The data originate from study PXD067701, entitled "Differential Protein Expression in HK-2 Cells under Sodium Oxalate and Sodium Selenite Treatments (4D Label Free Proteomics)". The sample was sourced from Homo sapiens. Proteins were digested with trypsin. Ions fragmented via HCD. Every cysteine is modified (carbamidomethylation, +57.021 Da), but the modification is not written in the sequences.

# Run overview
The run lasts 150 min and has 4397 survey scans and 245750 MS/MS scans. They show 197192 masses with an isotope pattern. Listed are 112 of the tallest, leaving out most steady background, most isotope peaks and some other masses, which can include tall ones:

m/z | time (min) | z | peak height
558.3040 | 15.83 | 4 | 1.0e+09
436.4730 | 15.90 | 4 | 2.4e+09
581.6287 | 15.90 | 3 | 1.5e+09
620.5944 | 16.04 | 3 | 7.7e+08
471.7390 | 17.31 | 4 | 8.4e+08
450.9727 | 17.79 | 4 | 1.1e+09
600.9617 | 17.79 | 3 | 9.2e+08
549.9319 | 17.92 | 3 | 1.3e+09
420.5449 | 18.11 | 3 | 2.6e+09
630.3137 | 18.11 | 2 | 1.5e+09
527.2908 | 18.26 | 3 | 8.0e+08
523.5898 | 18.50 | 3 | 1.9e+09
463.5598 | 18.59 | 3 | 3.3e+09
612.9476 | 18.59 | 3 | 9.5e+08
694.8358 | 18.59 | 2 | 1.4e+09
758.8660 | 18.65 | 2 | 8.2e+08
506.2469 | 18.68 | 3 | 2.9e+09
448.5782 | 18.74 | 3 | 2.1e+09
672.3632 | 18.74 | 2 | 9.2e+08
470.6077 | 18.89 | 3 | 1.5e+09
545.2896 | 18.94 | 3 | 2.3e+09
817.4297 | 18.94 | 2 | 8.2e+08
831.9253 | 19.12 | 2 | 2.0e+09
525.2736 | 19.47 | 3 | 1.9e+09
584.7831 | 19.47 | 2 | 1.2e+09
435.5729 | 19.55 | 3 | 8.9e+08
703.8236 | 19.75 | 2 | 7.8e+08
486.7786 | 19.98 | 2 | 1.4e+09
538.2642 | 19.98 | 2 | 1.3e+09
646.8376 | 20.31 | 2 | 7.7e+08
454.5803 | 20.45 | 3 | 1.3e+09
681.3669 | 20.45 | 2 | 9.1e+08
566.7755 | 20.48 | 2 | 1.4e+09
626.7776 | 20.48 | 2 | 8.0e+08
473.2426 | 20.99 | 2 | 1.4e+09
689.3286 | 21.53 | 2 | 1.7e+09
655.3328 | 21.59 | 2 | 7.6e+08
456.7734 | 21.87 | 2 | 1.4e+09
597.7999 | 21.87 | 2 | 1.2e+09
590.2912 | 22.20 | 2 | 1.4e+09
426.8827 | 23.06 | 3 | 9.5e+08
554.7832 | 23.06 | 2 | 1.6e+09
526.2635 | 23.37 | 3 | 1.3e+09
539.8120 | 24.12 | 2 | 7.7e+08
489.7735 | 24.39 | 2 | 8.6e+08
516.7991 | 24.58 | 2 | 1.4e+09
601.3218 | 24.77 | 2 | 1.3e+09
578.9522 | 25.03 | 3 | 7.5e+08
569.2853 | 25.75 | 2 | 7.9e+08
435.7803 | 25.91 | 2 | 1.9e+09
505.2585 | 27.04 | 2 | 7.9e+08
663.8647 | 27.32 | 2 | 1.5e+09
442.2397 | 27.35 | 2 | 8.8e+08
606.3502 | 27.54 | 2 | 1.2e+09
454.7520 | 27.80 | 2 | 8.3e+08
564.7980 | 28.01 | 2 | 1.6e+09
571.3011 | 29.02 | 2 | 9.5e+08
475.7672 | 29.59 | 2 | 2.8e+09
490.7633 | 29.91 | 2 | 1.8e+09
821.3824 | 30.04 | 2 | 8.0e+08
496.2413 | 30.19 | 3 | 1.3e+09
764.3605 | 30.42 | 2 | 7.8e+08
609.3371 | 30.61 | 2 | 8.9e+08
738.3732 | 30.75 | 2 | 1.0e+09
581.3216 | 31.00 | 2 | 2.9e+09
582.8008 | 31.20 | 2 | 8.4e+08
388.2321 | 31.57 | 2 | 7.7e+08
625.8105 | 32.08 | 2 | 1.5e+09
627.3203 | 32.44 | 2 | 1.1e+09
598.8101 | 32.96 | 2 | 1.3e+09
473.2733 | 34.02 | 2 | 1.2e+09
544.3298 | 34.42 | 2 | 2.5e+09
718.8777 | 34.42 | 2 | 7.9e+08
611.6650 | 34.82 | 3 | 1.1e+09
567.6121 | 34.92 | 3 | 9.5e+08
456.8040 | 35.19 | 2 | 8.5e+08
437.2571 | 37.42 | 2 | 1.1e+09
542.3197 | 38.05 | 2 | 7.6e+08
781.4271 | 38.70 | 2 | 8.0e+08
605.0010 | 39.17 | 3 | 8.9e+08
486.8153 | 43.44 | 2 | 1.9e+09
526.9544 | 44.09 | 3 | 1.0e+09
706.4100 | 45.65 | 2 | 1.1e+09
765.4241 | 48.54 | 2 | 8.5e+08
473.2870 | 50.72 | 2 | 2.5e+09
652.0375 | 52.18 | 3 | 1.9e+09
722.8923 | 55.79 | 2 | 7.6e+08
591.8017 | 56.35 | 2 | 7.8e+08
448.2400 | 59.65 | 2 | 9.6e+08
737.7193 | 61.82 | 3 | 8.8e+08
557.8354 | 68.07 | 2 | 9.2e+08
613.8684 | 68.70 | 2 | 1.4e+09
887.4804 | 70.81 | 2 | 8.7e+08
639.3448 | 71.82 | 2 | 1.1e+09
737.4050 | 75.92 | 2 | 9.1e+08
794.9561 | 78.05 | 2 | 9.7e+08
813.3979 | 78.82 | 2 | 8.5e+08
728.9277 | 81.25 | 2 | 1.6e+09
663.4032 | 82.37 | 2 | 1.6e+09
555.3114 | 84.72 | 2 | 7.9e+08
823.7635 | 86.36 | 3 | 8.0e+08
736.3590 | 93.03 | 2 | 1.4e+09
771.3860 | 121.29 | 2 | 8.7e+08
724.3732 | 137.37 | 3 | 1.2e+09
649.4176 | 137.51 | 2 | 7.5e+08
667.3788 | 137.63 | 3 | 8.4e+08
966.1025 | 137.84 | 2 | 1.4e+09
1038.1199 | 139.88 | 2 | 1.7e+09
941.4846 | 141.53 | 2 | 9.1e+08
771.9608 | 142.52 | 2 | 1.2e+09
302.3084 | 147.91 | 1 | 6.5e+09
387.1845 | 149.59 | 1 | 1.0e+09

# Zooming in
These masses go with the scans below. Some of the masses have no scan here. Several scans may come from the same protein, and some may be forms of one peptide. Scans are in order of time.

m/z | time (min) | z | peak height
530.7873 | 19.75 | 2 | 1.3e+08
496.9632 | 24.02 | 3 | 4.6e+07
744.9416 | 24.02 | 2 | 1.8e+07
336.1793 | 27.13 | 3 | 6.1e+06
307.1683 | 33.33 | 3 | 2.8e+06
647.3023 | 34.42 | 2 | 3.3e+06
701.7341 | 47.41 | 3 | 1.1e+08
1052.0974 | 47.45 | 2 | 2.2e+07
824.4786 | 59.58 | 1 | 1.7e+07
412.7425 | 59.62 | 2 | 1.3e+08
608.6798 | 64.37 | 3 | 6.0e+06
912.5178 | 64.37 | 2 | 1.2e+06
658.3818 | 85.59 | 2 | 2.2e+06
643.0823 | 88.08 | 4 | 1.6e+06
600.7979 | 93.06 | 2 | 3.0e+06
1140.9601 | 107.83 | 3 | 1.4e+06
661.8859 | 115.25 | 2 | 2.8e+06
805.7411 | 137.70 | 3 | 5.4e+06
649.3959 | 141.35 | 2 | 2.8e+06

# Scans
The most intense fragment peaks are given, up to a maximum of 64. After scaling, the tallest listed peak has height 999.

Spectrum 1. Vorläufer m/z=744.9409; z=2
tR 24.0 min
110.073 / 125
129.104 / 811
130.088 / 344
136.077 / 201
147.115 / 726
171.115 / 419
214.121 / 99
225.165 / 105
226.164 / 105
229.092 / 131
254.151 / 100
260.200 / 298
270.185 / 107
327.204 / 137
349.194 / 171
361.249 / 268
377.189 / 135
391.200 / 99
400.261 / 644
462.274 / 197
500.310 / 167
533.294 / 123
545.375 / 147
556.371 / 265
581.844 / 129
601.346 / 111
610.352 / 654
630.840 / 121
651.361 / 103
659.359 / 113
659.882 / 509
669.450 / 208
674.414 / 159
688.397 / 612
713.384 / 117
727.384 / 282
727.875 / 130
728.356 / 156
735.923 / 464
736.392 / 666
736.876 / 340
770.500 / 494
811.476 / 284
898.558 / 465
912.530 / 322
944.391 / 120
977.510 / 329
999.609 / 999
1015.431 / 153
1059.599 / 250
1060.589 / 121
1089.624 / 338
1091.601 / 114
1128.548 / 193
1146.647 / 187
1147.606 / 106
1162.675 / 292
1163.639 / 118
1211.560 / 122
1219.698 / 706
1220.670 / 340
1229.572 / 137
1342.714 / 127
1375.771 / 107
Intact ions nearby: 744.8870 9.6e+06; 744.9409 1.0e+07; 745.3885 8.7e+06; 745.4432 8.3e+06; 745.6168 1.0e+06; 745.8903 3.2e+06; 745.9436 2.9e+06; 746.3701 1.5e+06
Peptide matches:
#1 IGVGYTQTLRPGVK - 99%
Source protein: Non-selective voltage-gated ion channel VDAC2 (VDAC2, P45880)
Marked peaks: {"129.10": "y1-H2O", "130.09": "y1-NH3", "136.08": "Y immonium", "147.12": "y1", "171.12": "b2", "214.12": "internal-GVG", "254.15": "internal-PGV", "270.19": "b3", "327.20": "b4", "377.19": "internal-GVGY", "400.26": "y4", "500.31": "y9(2+)", "556.37": "y5", "581.84": "y10(2+)", "601.35": "y11-H2O(2+)", "610.35": "y11(2+)", "659.88": "y12(2+)", "669.45": "y6", "688.40": "y13(2+)", "770.50": "y7", "898.56": "y8", "999.61": "y9", "1089.62": "b10", "1162.68": "y10", "1219.70": "y11"}

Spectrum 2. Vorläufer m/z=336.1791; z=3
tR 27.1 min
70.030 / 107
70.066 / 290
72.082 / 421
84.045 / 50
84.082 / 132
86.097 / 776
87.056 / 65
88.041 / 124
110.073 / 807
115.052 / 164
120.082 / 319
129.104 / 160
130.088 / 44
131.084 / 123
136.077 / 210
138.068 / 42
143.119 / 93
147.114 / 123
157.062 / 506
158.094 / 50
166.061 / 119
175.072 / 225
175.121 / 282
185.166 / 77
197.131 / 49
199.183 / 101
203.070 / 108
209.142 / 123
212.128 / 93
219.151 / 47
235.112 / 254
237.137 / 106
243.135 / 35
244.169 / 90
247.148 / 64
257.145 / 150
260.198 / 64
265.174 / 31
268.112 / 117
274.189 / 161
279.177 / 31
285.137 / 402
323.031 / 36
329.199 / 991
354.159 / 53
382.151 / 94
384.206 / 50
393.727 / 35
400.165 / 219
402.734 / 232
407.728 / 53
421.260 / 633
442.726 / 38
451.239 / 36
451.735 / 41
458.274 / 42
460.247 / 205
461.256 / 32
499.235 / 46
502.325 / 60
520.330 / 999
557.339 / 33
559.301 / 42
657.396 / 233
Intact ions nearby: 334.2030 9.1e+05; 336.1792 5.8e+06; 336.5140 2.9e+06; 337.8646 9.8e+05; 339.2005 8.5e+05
Peptide matches:
#1 SDFHVFVR - 99%
Source protein: Monoglyceride lipase (MGLL, Q99685)
Marked peaks: {"72.08": "V immonium", "88.04": "D immonium", "110.07": "H immonium", "120.08": "F immonium", "158.09": "y1-NH3", "175.07": "a2", "175.12": "y1", "203.07": "b2", "209.14": "internal-HV-CO", "219.15": "internal-VF-CO", "237.14": "internal-HV", "247.15": "internal-VF", "257.15": "internal-FH-CO", "274.19": "y2", "285.14": "internal-FH", "329.20": "y5(2+)", "384.21": "internal-FHV", "400.17": "internal-DFH", "402.73": "y6(2+)", "421.26": "y3", "451.24": "y7-H2O(2+)", "451.74": "y7-NH3(2+)", "460.25": "y7(2+)", "499.24": "internal-DFHV", "520.33": "y4", "657.40": "y5"}

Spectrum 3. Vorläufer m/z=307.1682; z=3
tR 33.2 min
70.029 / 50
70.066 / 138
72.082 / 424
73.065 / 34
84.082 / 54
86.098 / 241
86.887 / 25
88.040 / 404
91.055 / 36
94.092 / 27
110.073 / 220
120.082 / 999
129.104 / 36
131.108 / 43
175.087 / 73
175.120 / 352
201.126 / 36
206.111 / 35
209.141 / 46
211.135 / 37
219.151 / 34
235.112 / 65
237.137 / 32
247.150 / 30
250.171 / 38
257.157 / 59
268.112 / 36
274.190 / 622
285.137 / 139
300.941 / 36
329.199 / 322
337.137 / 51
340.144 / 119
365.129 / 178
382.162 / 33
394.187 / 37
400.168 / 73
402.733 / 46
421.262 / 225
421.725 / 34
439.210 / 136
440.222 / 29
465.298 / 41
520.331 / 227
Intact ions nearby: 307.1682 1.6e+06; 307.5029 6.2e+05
Against scan 2, the neutral mass is about 87.03 Da lighter. Recurring here: that scan's y1, y2, y3, y4, y5(2+) and y6(2+).
Peptide matches:
#1 DFHVFVR - 99%
Source protein: Monoglyceride lipase (MGLL, Q99685)
Marked peaks: {"72.08": "V immonium", "88.04": "a1", "110.07": "H immonium", "120.08": "F immonium", "175.12": "y1", "209.14": "internal-HV-CO", "211.14": "y3(2+)", "235.11": "a2", "237.14": "internal-HV", "274.19": "y2", "285.14": "internal-FH", "329.20": "y5(2+)", "382.16": "b3-H2O", "400.17": "b3", "402.73": "y6(2+)", "421.26": "y3", "520.33": "y4"}

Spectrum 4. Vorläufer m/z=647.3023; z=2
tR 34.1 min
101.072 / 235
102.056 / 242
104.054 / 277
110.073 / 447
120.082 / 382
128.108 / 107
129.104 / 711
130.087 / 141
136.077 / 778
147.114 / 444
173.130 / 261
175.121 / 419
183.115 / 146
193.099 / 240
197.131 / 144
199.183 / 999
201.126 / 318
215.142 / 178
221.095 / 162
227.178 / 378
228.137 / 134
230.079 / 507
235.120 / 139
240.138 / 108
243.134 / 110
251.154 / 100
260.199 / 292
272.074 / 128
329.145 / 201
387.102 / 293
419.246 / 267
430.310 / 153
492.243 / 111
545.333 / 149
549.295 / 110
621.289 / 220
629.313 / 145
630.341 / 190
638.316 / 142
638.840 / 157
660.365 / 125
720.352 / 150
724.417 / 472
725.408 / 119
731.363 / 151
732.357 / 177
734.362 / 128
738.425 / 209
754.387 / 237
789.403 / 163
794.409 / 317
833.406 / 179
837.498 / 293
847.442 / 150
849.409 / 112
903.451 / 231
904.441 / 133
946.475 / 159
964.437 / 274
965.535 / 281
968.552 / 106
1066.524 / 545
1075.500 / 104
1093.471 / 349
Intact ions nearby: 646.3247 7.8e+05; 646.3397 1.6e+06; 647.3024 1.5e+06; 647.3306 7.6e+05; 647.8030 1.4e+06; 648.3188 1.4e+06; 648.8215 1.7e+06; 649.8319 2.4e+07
Peptide matches:
#1 VTEDEVEWMR - 99%
Source protein: Small ribosomal subunit protein uS9m (MRPS9, P82933)
Marked peaks: {"102.06": "E immonium", "104.05": "M immonium", "173.13": "a2", "175.12": "y1", "183.12": "b2-H2O", "201.13": "b2", "492.24": "y3", "621.29": "y4", "720.35": "y5", "849.41": "y6", "964.44": "y7", "1093.47": "y8"}

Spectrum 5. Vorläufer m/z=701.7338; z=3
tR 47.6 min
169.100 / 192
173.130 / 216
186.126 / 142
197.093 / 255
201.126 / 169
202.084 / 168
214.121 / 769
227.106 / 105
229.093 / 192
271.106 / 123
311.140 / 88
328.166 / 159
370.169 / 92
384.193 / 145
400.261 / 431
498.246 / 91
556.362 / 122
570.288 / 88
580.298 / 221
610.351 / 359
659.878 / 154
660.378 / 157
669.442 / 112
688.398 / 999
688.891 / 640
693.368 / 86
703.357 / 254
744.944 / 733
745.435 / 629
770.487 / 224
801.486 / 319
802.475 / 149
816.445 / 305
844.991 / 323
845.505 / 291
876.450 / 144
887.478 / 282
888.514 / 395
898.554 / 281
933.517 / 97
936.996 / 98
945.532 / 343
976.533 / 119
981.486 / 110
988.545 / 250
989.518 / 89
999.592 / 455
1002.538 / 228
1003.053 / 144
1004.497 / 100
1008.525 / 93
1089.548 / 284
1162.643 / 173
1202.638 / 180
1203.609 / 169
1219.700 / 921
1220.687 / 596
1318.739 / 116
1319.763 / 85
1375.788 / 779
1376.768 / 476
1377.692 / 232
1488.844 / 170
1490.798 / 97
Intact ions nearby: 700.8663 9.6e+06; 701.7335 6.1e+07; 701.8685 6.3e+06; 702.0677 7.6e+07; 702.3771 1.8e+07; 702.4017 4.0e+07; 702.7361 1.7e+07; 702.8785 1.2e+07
Compared with scan 1, the neutral mass is about 614.31 Da heavier. Shared peaks include scan 1's y6, y7, y8, y9, y11, y11(2+), y12(2+) and y13(2+).
Peptide matches:
#1 VNNSSLIGVGYTQTLRPGVK - 99%
Source protein: Non-selective voltage-gated ion channel VDAC2 (VDAC2, P45880)
Marked peaks: {"173.13": "internal-SL-CO", "186.13": "a2", "197.09": "b2-NH3", "201.13": "internal-SL", "202.08": "internal-NS", "214.12": "b2", "229.09": "internal-NN", "311.14": "b3-NH3", "328.17": "b3", "400.26": "y4", "556.36": "y5", "610.35": "y11(2+)", "659.88": "y12(2+)", "660.38": "y12(2+)+i", "669.44": "y6", "688.40": "y13(2+)", "744.94": "y14(2+)", "770.49": "y7", "801.49": "y15(2+)", "844.99": "y16(2+)", "888.51": "y17(2+)", "898.55": "y8", "937.00": "y18-NH3(2+)", "945.53": "y18(2+)", "999.59": "y9", "1002.54": "y19(2+)", "1162.64": "y10", "1202.64": "y11-NH3", "1219.70": "y11", "1318.74": "y12", "1375.79": "y13", "1488.84": "y14"}

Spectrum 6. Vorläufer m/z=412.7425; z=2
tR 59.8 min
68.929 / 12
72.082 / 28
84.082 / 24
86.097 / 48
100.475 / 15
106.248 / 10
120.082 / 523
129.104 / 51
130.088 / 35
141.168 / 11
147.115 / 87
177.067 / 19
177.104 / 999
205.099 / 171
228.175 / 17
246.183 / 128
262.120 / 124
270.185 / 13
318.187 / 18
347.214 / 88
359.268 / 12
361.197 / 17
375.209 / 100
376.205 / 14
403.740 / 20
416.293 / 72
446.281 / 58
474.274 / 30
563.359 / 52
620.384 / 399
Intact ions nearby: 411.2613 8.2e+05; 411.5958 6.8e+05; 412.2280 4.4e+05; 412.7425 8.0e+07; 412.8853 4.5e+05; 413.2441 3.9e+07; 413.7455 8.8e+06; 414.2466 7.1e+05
Peptide matches:
#1 GFGFGLVK - 99%
Source protein: Non-selective voltage-gated ion channel VDAC2 (VDAC2, P45880)
Marked peaks: {"72.08": "V immonium", "84.08": "K-NH3 immonium", "86.10": "L/I immonium", "120.08": "F immonium", "129.10": "y1-H2O", "130.09": "y1-NH3", "147.12": "y1", "177.10": "a2", "205.10": "b2", "228.18": "y2-H2O", "246.18": "y2", "262.12": "b3", "270.19": "internal-GLV", "359.27": "y3", "375.21": "internal-GFGL", "403.74": "p-H2O(2+)", "416.29": "y4", "563.36": "y5", "620.38": "y6"}

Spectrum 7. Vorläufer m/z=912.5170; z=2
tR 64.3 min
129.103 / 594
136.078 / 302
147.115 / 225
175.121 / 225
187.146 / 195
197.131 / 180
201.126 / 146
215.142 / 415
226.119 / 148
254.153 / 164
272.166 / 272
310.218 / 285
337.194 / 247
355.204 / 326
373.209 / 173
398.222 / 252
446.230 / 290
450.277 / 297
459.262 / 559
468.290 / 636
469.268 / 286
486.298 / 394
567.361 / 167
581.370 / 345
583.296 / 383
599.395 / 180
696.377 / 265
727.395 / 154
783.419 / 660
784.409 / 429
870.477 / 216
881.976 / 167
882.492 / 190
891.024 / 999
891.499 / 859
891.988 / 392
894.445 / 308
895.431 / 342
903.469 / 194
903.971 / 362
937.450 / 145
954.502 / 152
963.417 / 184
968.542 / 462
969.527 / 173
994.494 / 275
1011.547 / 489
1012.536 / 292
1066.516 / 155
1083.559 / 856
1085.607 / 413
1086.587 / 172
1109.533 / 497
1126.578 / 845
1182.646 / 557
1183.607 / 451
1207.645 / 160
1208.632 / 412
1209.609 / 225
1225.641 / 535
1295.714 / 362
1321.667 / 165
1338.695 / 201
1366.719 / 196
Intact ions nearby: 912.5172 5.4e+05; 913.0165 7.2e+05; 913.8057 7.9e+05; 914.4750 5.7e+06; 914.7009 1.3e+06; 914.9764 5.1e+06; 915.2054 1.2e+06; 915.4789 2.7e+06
Peptide matches:
#1 LTLSALVDGK[+43.0058]SINAGGHK - 85%
Source protein: Non-selective voltage-gated ion channel VDAC2 (VDAC2, P45880)
Marked peaks: {"129.10": "y1-H2O", "147.12": "y1", "187.15": "a2", "197.13": "b2-H2O", "215.14": "b2", "310.22": "b3-H2O", "398.22": "y4", "468.29": "b5-H2O", "486.30": "b5", "581.37": "b6-H2O", "583.30": "y6", "696.38": "y7", "783.42": "y8", "870.48": "b9", "954.50": "y9", "994.49": "y10-NH3", "1011.55": "y10", "1109.53": "y11-NH3", "1126.58": "y11", "1207.65": "y12-H2O", "1208.63": "y12-NH3", "1225.64": "y12", "1321.67": "y13-NH3", "1338.70": "y13"}

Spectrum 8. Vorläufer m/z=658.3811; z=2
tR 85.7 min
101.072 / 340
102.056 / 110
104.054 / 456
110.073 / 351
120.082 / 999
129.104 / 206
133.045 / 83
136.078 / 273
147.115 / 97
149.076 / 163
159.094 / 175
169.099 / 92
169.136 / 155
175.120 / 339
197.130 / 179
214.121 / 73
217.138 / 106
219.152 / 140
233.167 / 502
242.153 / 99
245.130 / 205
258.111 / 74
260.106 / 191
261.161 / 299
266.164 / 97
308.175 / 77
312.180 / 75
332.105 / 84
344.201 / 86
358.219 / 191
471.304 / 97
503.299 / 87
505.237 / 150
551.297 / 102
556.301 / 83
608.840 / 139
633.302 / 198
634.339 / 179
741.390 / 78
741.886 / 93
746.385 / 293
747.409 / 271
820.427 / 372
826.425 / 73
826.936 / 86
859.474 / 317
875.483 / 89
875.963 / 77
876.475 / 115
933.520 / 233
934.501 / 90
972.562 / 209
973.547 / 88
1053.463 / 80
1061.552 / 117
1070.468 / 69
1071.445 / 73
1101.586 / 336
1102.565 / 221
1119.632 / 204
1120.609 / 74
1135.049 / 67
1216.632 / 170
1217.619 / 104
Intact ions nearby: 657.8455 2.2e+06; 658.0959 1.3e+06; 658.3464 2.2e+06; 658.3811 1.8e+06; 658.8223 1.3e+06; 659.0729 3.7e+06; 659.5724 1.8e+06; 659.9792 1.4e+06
Peptide matches:
#1 VPFLLLQGSADR - 99%
Source protein: Monoglyceride lipase (MGLL, Q99685)
Marked peaks: {"101.07": "Q immonium", "120.08": "F immonium", "169.14": "a2", "175.12": "y1", "197.13": "b2", "344.20": "b3", "358.22": "internal-PFL", "471.30": "internal-PFLL", "505.24": "y5", "608.84": "y11(2+)", "633.30": "y6", "746.39": "y7", "859.47": "y8", "972.56": "y9", "1119.63": "y10"}

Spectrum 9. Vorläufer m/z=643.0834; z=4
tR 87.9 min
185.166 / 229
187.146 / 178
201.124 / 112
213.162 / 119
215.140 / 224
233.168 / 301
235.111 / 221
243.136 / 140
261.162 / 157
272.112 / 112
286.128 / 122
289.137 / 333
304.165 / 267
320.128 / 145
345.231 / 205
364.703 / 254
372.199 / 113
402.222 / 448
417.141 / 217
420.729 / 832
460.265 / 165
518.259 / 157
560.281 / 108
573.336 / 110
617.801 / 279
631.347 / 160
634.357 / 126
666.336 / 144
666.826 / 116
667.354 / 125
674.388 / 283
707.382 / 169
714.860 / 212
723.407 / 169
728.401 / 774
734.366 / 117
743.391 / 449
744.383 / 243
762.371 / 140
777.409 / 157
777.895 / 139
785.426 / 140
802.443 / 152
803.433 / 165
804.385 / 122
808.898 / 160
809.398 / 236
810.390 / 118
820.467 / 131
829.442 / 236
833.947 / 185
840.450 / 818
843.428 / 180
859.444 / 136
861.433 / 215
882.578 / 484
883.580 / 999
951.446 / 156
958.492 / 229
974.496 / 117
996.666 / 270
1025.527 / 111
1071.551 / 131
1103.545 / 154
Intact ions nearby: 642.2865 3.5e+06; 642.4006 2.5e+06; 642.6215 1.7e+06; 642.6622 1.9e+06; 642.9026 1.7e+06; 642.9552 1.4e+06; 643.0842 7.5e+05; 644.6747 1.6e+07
Peptide matches:
#1 QRAIQWGEDGRPFHYLFYTGK - 85%
Source protein: Small ribosomal subunit protein uS9m (MRPS9, P82933)
Marked peaks: {"364.70": "y6(2+)", "420.73": "b7(2+)", "560.28": "b14(3+)", "728.40": "y6", "743.39": "y12(2+)", "762.37": "y19(3+)", "840.45": "b7"}

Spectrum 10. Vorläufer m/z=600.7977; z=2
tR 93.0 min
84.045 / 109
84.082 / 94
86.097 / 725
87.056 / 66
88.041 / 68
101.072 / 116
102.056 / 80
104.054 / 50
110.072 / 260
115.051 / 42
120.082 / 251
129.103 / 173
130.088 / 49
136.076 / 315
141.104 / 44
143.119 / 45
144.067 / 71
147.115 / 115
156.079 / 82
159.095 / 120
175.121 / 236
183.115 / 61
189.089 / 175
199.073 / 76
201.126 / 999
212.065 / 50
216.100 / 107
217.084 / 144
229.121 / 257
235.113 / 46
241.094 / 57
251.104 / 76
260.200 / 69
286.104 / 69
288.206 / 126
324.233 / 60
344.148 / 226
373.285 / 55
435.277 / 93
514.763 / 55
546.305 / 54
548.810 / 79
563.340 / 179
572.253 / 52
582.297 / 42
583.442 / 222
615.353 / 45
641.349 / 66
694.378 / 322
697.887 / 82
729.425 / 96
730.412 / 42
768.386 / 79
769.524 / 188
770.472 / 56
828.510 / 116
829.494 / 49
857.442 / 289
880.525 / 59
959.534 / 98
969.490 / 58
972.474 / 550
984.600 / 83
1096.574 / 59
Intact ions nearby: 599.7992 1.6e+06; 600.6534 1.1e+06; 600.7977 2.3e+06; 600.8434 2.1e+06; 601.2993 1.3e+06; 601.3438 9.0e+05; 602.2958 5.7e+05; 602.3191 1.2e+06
Peptide matches:
#1 DLDYMQFIR - 99%
Source protein: Small ribosomal subunit protein uS9m (MRPS9, P82933)
Marked peaks: {"84.05": "Q-NH3 immonium", "86.10": "L/I immonium", "88.04": "a1", "101.07": "Q immonium", "104.05": "M immonium", "120.08": "F immonium", "136.08": "Y immonium", "175.12": "y1", "201.13": "a2", "229.12": "b2", "288.21": "y2", "344.15": "b3", "435.28": "y3", "546.31": "y4-NH3", "563.34": "y4", "694.38": "y5", "857.44": "y6", "972.47": "y7"}

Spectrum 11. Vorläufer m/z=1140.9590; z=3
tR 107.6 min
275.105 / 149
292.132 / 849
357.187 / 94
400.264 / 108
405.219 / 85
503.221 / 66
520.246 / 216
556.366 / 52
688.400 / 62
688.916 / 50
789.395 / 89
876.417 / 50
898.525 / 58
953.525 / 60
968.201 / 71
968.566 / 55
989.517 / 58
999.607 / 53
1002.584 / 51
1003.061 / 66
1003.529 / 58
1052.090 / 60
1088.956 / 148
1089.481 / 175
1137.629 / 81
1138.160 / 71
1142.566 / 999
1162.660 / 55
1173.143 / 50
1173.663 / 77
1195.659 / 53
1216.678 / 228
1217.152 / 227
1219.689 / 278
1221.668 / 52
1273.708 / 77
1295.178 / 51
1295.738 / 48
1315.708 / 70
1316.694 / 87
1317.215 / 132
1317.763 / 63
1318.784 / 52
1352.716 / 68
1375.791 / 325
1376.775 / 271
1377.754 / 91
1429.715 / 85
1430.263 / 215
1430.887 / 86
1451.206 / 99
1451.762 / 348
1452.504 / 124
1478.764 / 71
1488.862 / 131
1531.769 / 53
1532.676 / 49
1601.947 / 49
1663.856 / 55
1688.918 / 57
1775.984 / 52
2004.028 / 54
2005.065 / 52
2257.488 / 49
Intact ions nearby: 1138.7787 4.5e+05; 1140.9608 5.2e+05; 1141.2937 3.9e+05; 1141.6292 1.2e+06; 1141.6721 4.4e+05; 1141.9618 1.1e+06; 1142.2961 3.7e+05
Relative to scan 5, the neutral mass is about 1317.68 Da heavier. Shared peaks include that scan's y4, y5, y9, y10, y11, y13, y13(2+) and y14. Moved by the same mass: that scan's b2 to 1531.77 (b14 here).
Peptide matches:
#1 YQLDPTASISAK[+43.0058]VNNSSLIGVGYTQTLRPGVK - 90%
Source protein: Non-selective voltage-gated ion channel VDAC2 (VDAC2, P45880)
Marked peaks: {"275.11": "b2-NH3", "292.13": "b2", "400.26": "y4", "405.22": "b3", "503.22": "b4-NH3", "520.25": "b4", "556.37": "y5", "688.40": "y13(2+)", "789.40": "b7", "876.42": "b8", "989.52": "b9", "999.61": "y9", "1052.09": "y20(2+)", "1137.63": "y21(2+)", "1162.66": "y10", "1173.14": "y22(2+)", "1216.68": "y23(2+)", "1219.69": "y11", "1318.78": "y12", "1375.79": "y13", "1488.86": "y14", "1531.77": "b14", "1601.95": "y15", "1775.98": "y17"}

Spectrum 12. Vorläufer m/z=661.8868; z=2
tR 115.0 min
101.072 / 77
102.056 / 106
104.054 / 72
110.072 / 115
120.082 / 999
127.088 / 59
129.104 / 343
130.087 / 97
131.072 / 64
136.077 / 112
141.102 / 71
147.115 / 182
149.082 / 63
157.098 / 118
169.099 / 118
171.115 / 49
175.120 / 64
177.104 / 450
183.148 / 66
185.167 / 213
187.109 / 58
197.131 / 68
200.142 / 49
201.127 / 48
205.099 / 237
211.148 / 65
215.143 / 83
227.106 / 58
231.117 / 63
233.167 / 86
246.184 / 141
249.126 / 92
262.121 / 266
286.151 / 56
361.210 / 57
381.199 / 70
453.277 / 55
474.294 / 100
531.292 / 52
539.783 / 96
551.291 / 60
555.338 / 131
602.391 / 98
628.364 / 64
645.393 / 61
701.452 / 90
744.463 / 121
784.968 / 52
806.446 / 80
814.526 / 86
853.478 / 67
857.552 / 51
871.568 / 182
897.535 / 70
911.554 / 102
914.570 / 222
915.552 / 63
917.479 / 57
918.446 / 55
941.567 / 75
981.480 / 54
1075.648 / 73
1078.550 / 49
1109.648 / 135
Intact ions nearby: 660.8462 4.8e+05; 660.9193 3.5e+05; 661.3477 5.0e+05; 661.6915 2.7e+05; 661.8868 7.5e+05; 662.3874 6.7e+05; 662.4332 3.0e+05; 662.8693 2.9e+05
Against scan 6, this peptide measures about 498.29 Da heavier. Shared peaks include scan 6's b2, b3, y1 and y2. Shifted by that mass: scan 6's y3 to 857.55 (y7 here), y4 to 914.57 (y8 here).
Peptide matches:
#1 GFGFGLVK[+43.0058]LDVK - 90%
Source protein: Non-selective voltage-gated ion channel VDAC2 (VDAC2, P45880)
Marked peaks: {"120.08": "F immonium", "129.10": "y1-H2O", "130.09": "y1-NH3", "147.12": "y1", "171.12": "internal-GL", "177.10": "a2", "205.10": "b2", "246.18": "y2", "262.12": "b3", "361.21": "y3", "474.29": "y4", "628.36": "y5-NH3", "645.39": "y5", "744.46": "y6", "857.55": "y7", "897.54": "y8-NH3", "914.57": "y8"}

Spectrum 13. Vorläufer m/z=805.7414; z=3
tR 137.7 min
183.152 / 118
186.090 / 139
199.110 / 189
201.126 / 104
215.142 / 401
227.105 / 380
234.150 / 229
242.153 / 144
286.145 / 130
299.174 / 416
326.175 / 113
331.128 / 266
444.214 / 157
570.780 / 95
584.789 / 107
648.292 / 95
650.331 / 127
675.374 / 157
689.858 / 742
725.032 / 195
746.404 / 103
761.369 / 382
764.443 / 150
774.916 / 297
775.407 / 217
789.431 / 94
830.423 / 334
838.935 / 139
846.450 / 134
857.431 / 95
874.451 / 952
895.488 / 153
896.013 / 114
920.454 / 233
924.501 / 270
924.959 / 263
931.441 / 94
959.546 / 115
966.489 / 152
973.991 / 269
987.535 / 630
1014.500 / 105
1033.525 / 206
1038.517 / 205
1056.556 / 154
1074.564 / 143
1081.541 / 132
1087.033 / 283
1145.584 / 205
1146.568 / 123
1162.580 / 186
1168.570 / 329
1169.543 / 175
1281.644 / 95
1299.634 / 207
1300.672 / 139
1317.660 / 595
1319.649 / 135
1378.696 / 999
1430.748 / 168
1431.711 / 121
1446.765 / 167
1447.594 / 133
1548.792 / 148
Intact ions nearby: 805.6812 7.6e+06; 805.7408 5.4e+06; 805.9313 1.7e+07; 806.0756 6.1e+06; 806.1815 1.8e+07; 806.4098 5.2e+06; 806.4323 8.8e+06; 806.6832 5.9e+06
Peptide matches:
#1 ELPEVTNSVFHEINMWVSQR - 90%
Source protein: Monoglyceride lipase (MGLL, Q99685)
Marked peaks: {"215.14": "a2", "650.33": "y10(2+)", "675.37": "y5", "725.03": "y18(3+)", "920.45": "y7", "973.99": "y16(2+)", "1033.53": "y8", "1038.52": "y17(2+)", "1087.03": "y18(2+)", "1162.58": "y9", "1281.64": "y10-H2O", "1299.63": "y10"}

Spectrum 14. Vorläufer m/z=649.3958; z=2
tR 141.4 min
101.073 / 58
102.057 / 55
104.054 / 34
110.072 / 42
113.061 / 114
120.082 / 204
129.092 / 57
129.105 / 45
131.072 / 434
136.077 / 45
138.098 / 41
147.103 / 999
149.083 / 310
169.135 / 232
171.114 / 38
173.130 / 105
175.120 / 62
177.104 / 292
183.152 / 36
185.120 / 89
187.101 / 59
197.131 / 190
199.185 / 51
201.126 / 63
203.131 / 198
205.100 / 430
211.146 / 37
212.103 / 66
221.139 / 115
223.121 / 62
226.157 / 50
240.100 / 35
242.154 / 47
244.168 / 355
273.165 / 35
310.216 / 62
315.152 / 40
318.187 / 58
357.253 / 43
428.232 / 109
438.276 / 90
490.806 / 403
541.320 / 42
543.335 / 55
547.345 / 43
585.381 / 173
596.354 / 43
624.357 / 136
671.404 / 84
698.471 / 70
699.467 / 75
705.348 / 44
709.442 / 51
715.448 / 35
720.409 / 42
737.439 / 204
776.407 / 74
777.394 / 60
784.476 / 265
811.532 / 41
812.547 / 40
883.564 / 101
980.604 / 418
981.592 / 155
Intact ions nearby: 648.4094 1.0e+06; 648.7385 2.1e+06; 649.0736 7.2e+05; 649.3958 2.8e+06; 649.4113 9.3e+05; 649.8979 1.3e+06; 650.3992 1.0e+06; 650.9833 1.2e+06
Peptide matches:
#1 GFLPVLQWLPK - 99%
Source protein: Sulfate transporter (SLC26A2, P50443)
Marked peaks: {"101.07": "Q immonium", "120.08": "F immonium", "129.11": "y1-H2O", "177.10": "a2", "205.10": "b2", "226.16": "y2-H2O", "244.17": "y2", "310.22": "internal-LPV", "318.19": "b3", "357.25": "y3", "428.23": "internal-LQW", "438.28": "internal-PVLQ", "490.81": "y8(2+)", "541.32": "internal-LQWL", "543.34": "y4", "547.35": "y9(2+)", "624.36": "internal-PVLQW", "671.40": "y5", "737.44": "b7-H2O", "784.48": "y6", "883.56": "y7", "980.60": "y8"}

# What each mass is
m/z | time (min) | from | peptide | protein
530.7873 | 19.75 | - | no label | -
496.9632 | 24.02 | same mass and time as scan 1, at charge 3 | IGVGYTQTLRPGVK | VDAC2
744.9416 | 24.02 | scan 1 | IGVGYTQTLRPGVK | VDAC2
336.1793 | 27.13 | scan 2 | SDFHVFVR | MGLL
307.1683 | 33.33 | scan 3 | DFHVFVR | MGLL
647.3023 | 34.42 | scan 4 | VTEDEVEWMR | MRPS9
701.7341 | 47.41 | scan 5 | VNNSSLIGVGYTQTLRPGVK | VDAC2
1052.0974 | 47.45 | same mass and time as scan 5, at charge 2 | VNNSSLIGVGYTQTLRPGVK | VDAC2
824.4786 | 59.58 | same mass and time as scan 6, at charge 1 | GFGFGLVK | VDAC2
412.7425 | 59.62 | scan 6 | GFGFGLVK | VDAC2
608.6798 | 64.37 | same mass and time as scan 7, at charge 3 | LTLSALVDGK[+43.0058]SINAGGHK | VDAC2
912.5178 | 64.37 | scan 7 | LTLSALVDGK[+43.0058]SINAGGHK | VDAC2
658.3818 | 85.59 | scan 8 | VPFLLLQGSADR | MGLL
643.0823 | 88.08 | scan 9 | QRAIQWGEDGRPFHYLFYTGK | MRPS9
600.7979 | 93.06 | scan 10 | DLDYMQFIR | MRPS9
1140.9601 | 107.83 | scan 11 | YQLDPTASISAK[+43.0058]VNNSSLIGVGYTQTLRPGVK | VDAC2
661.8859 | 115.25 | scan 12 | GFGFGLVK[+43.0058]LDVK | VDAC2
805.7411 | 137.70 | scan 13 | ELPEVTNSVFHEINMWVSQR | MGLL
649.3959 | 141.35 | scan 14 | GFLPVLQWLPK | SLC26A2

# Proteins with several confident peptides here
- Scans 1, 5, 6, 7, 11 and 12: 6 peptides of Non-selective voltage-gated ion channel VDAC2 (VDAC2, P45880). These scans cover residues 32-43 and 236-285 of its 294 residues.
- Scans 2, 3, 8 and 13: 4 peptides of Monoglyceride lipase (MGLL, Q99685). These scans cover residues 91-98, 229-240 and 274-293 of its 303 residues.
- Scans 4, 9 and 10: 3 peptides of Small ribosomal subunit protein uS9m (MRPS9, P82933). These scans cover residues 135-155, 215-223 and 356-365 of its 396 residues.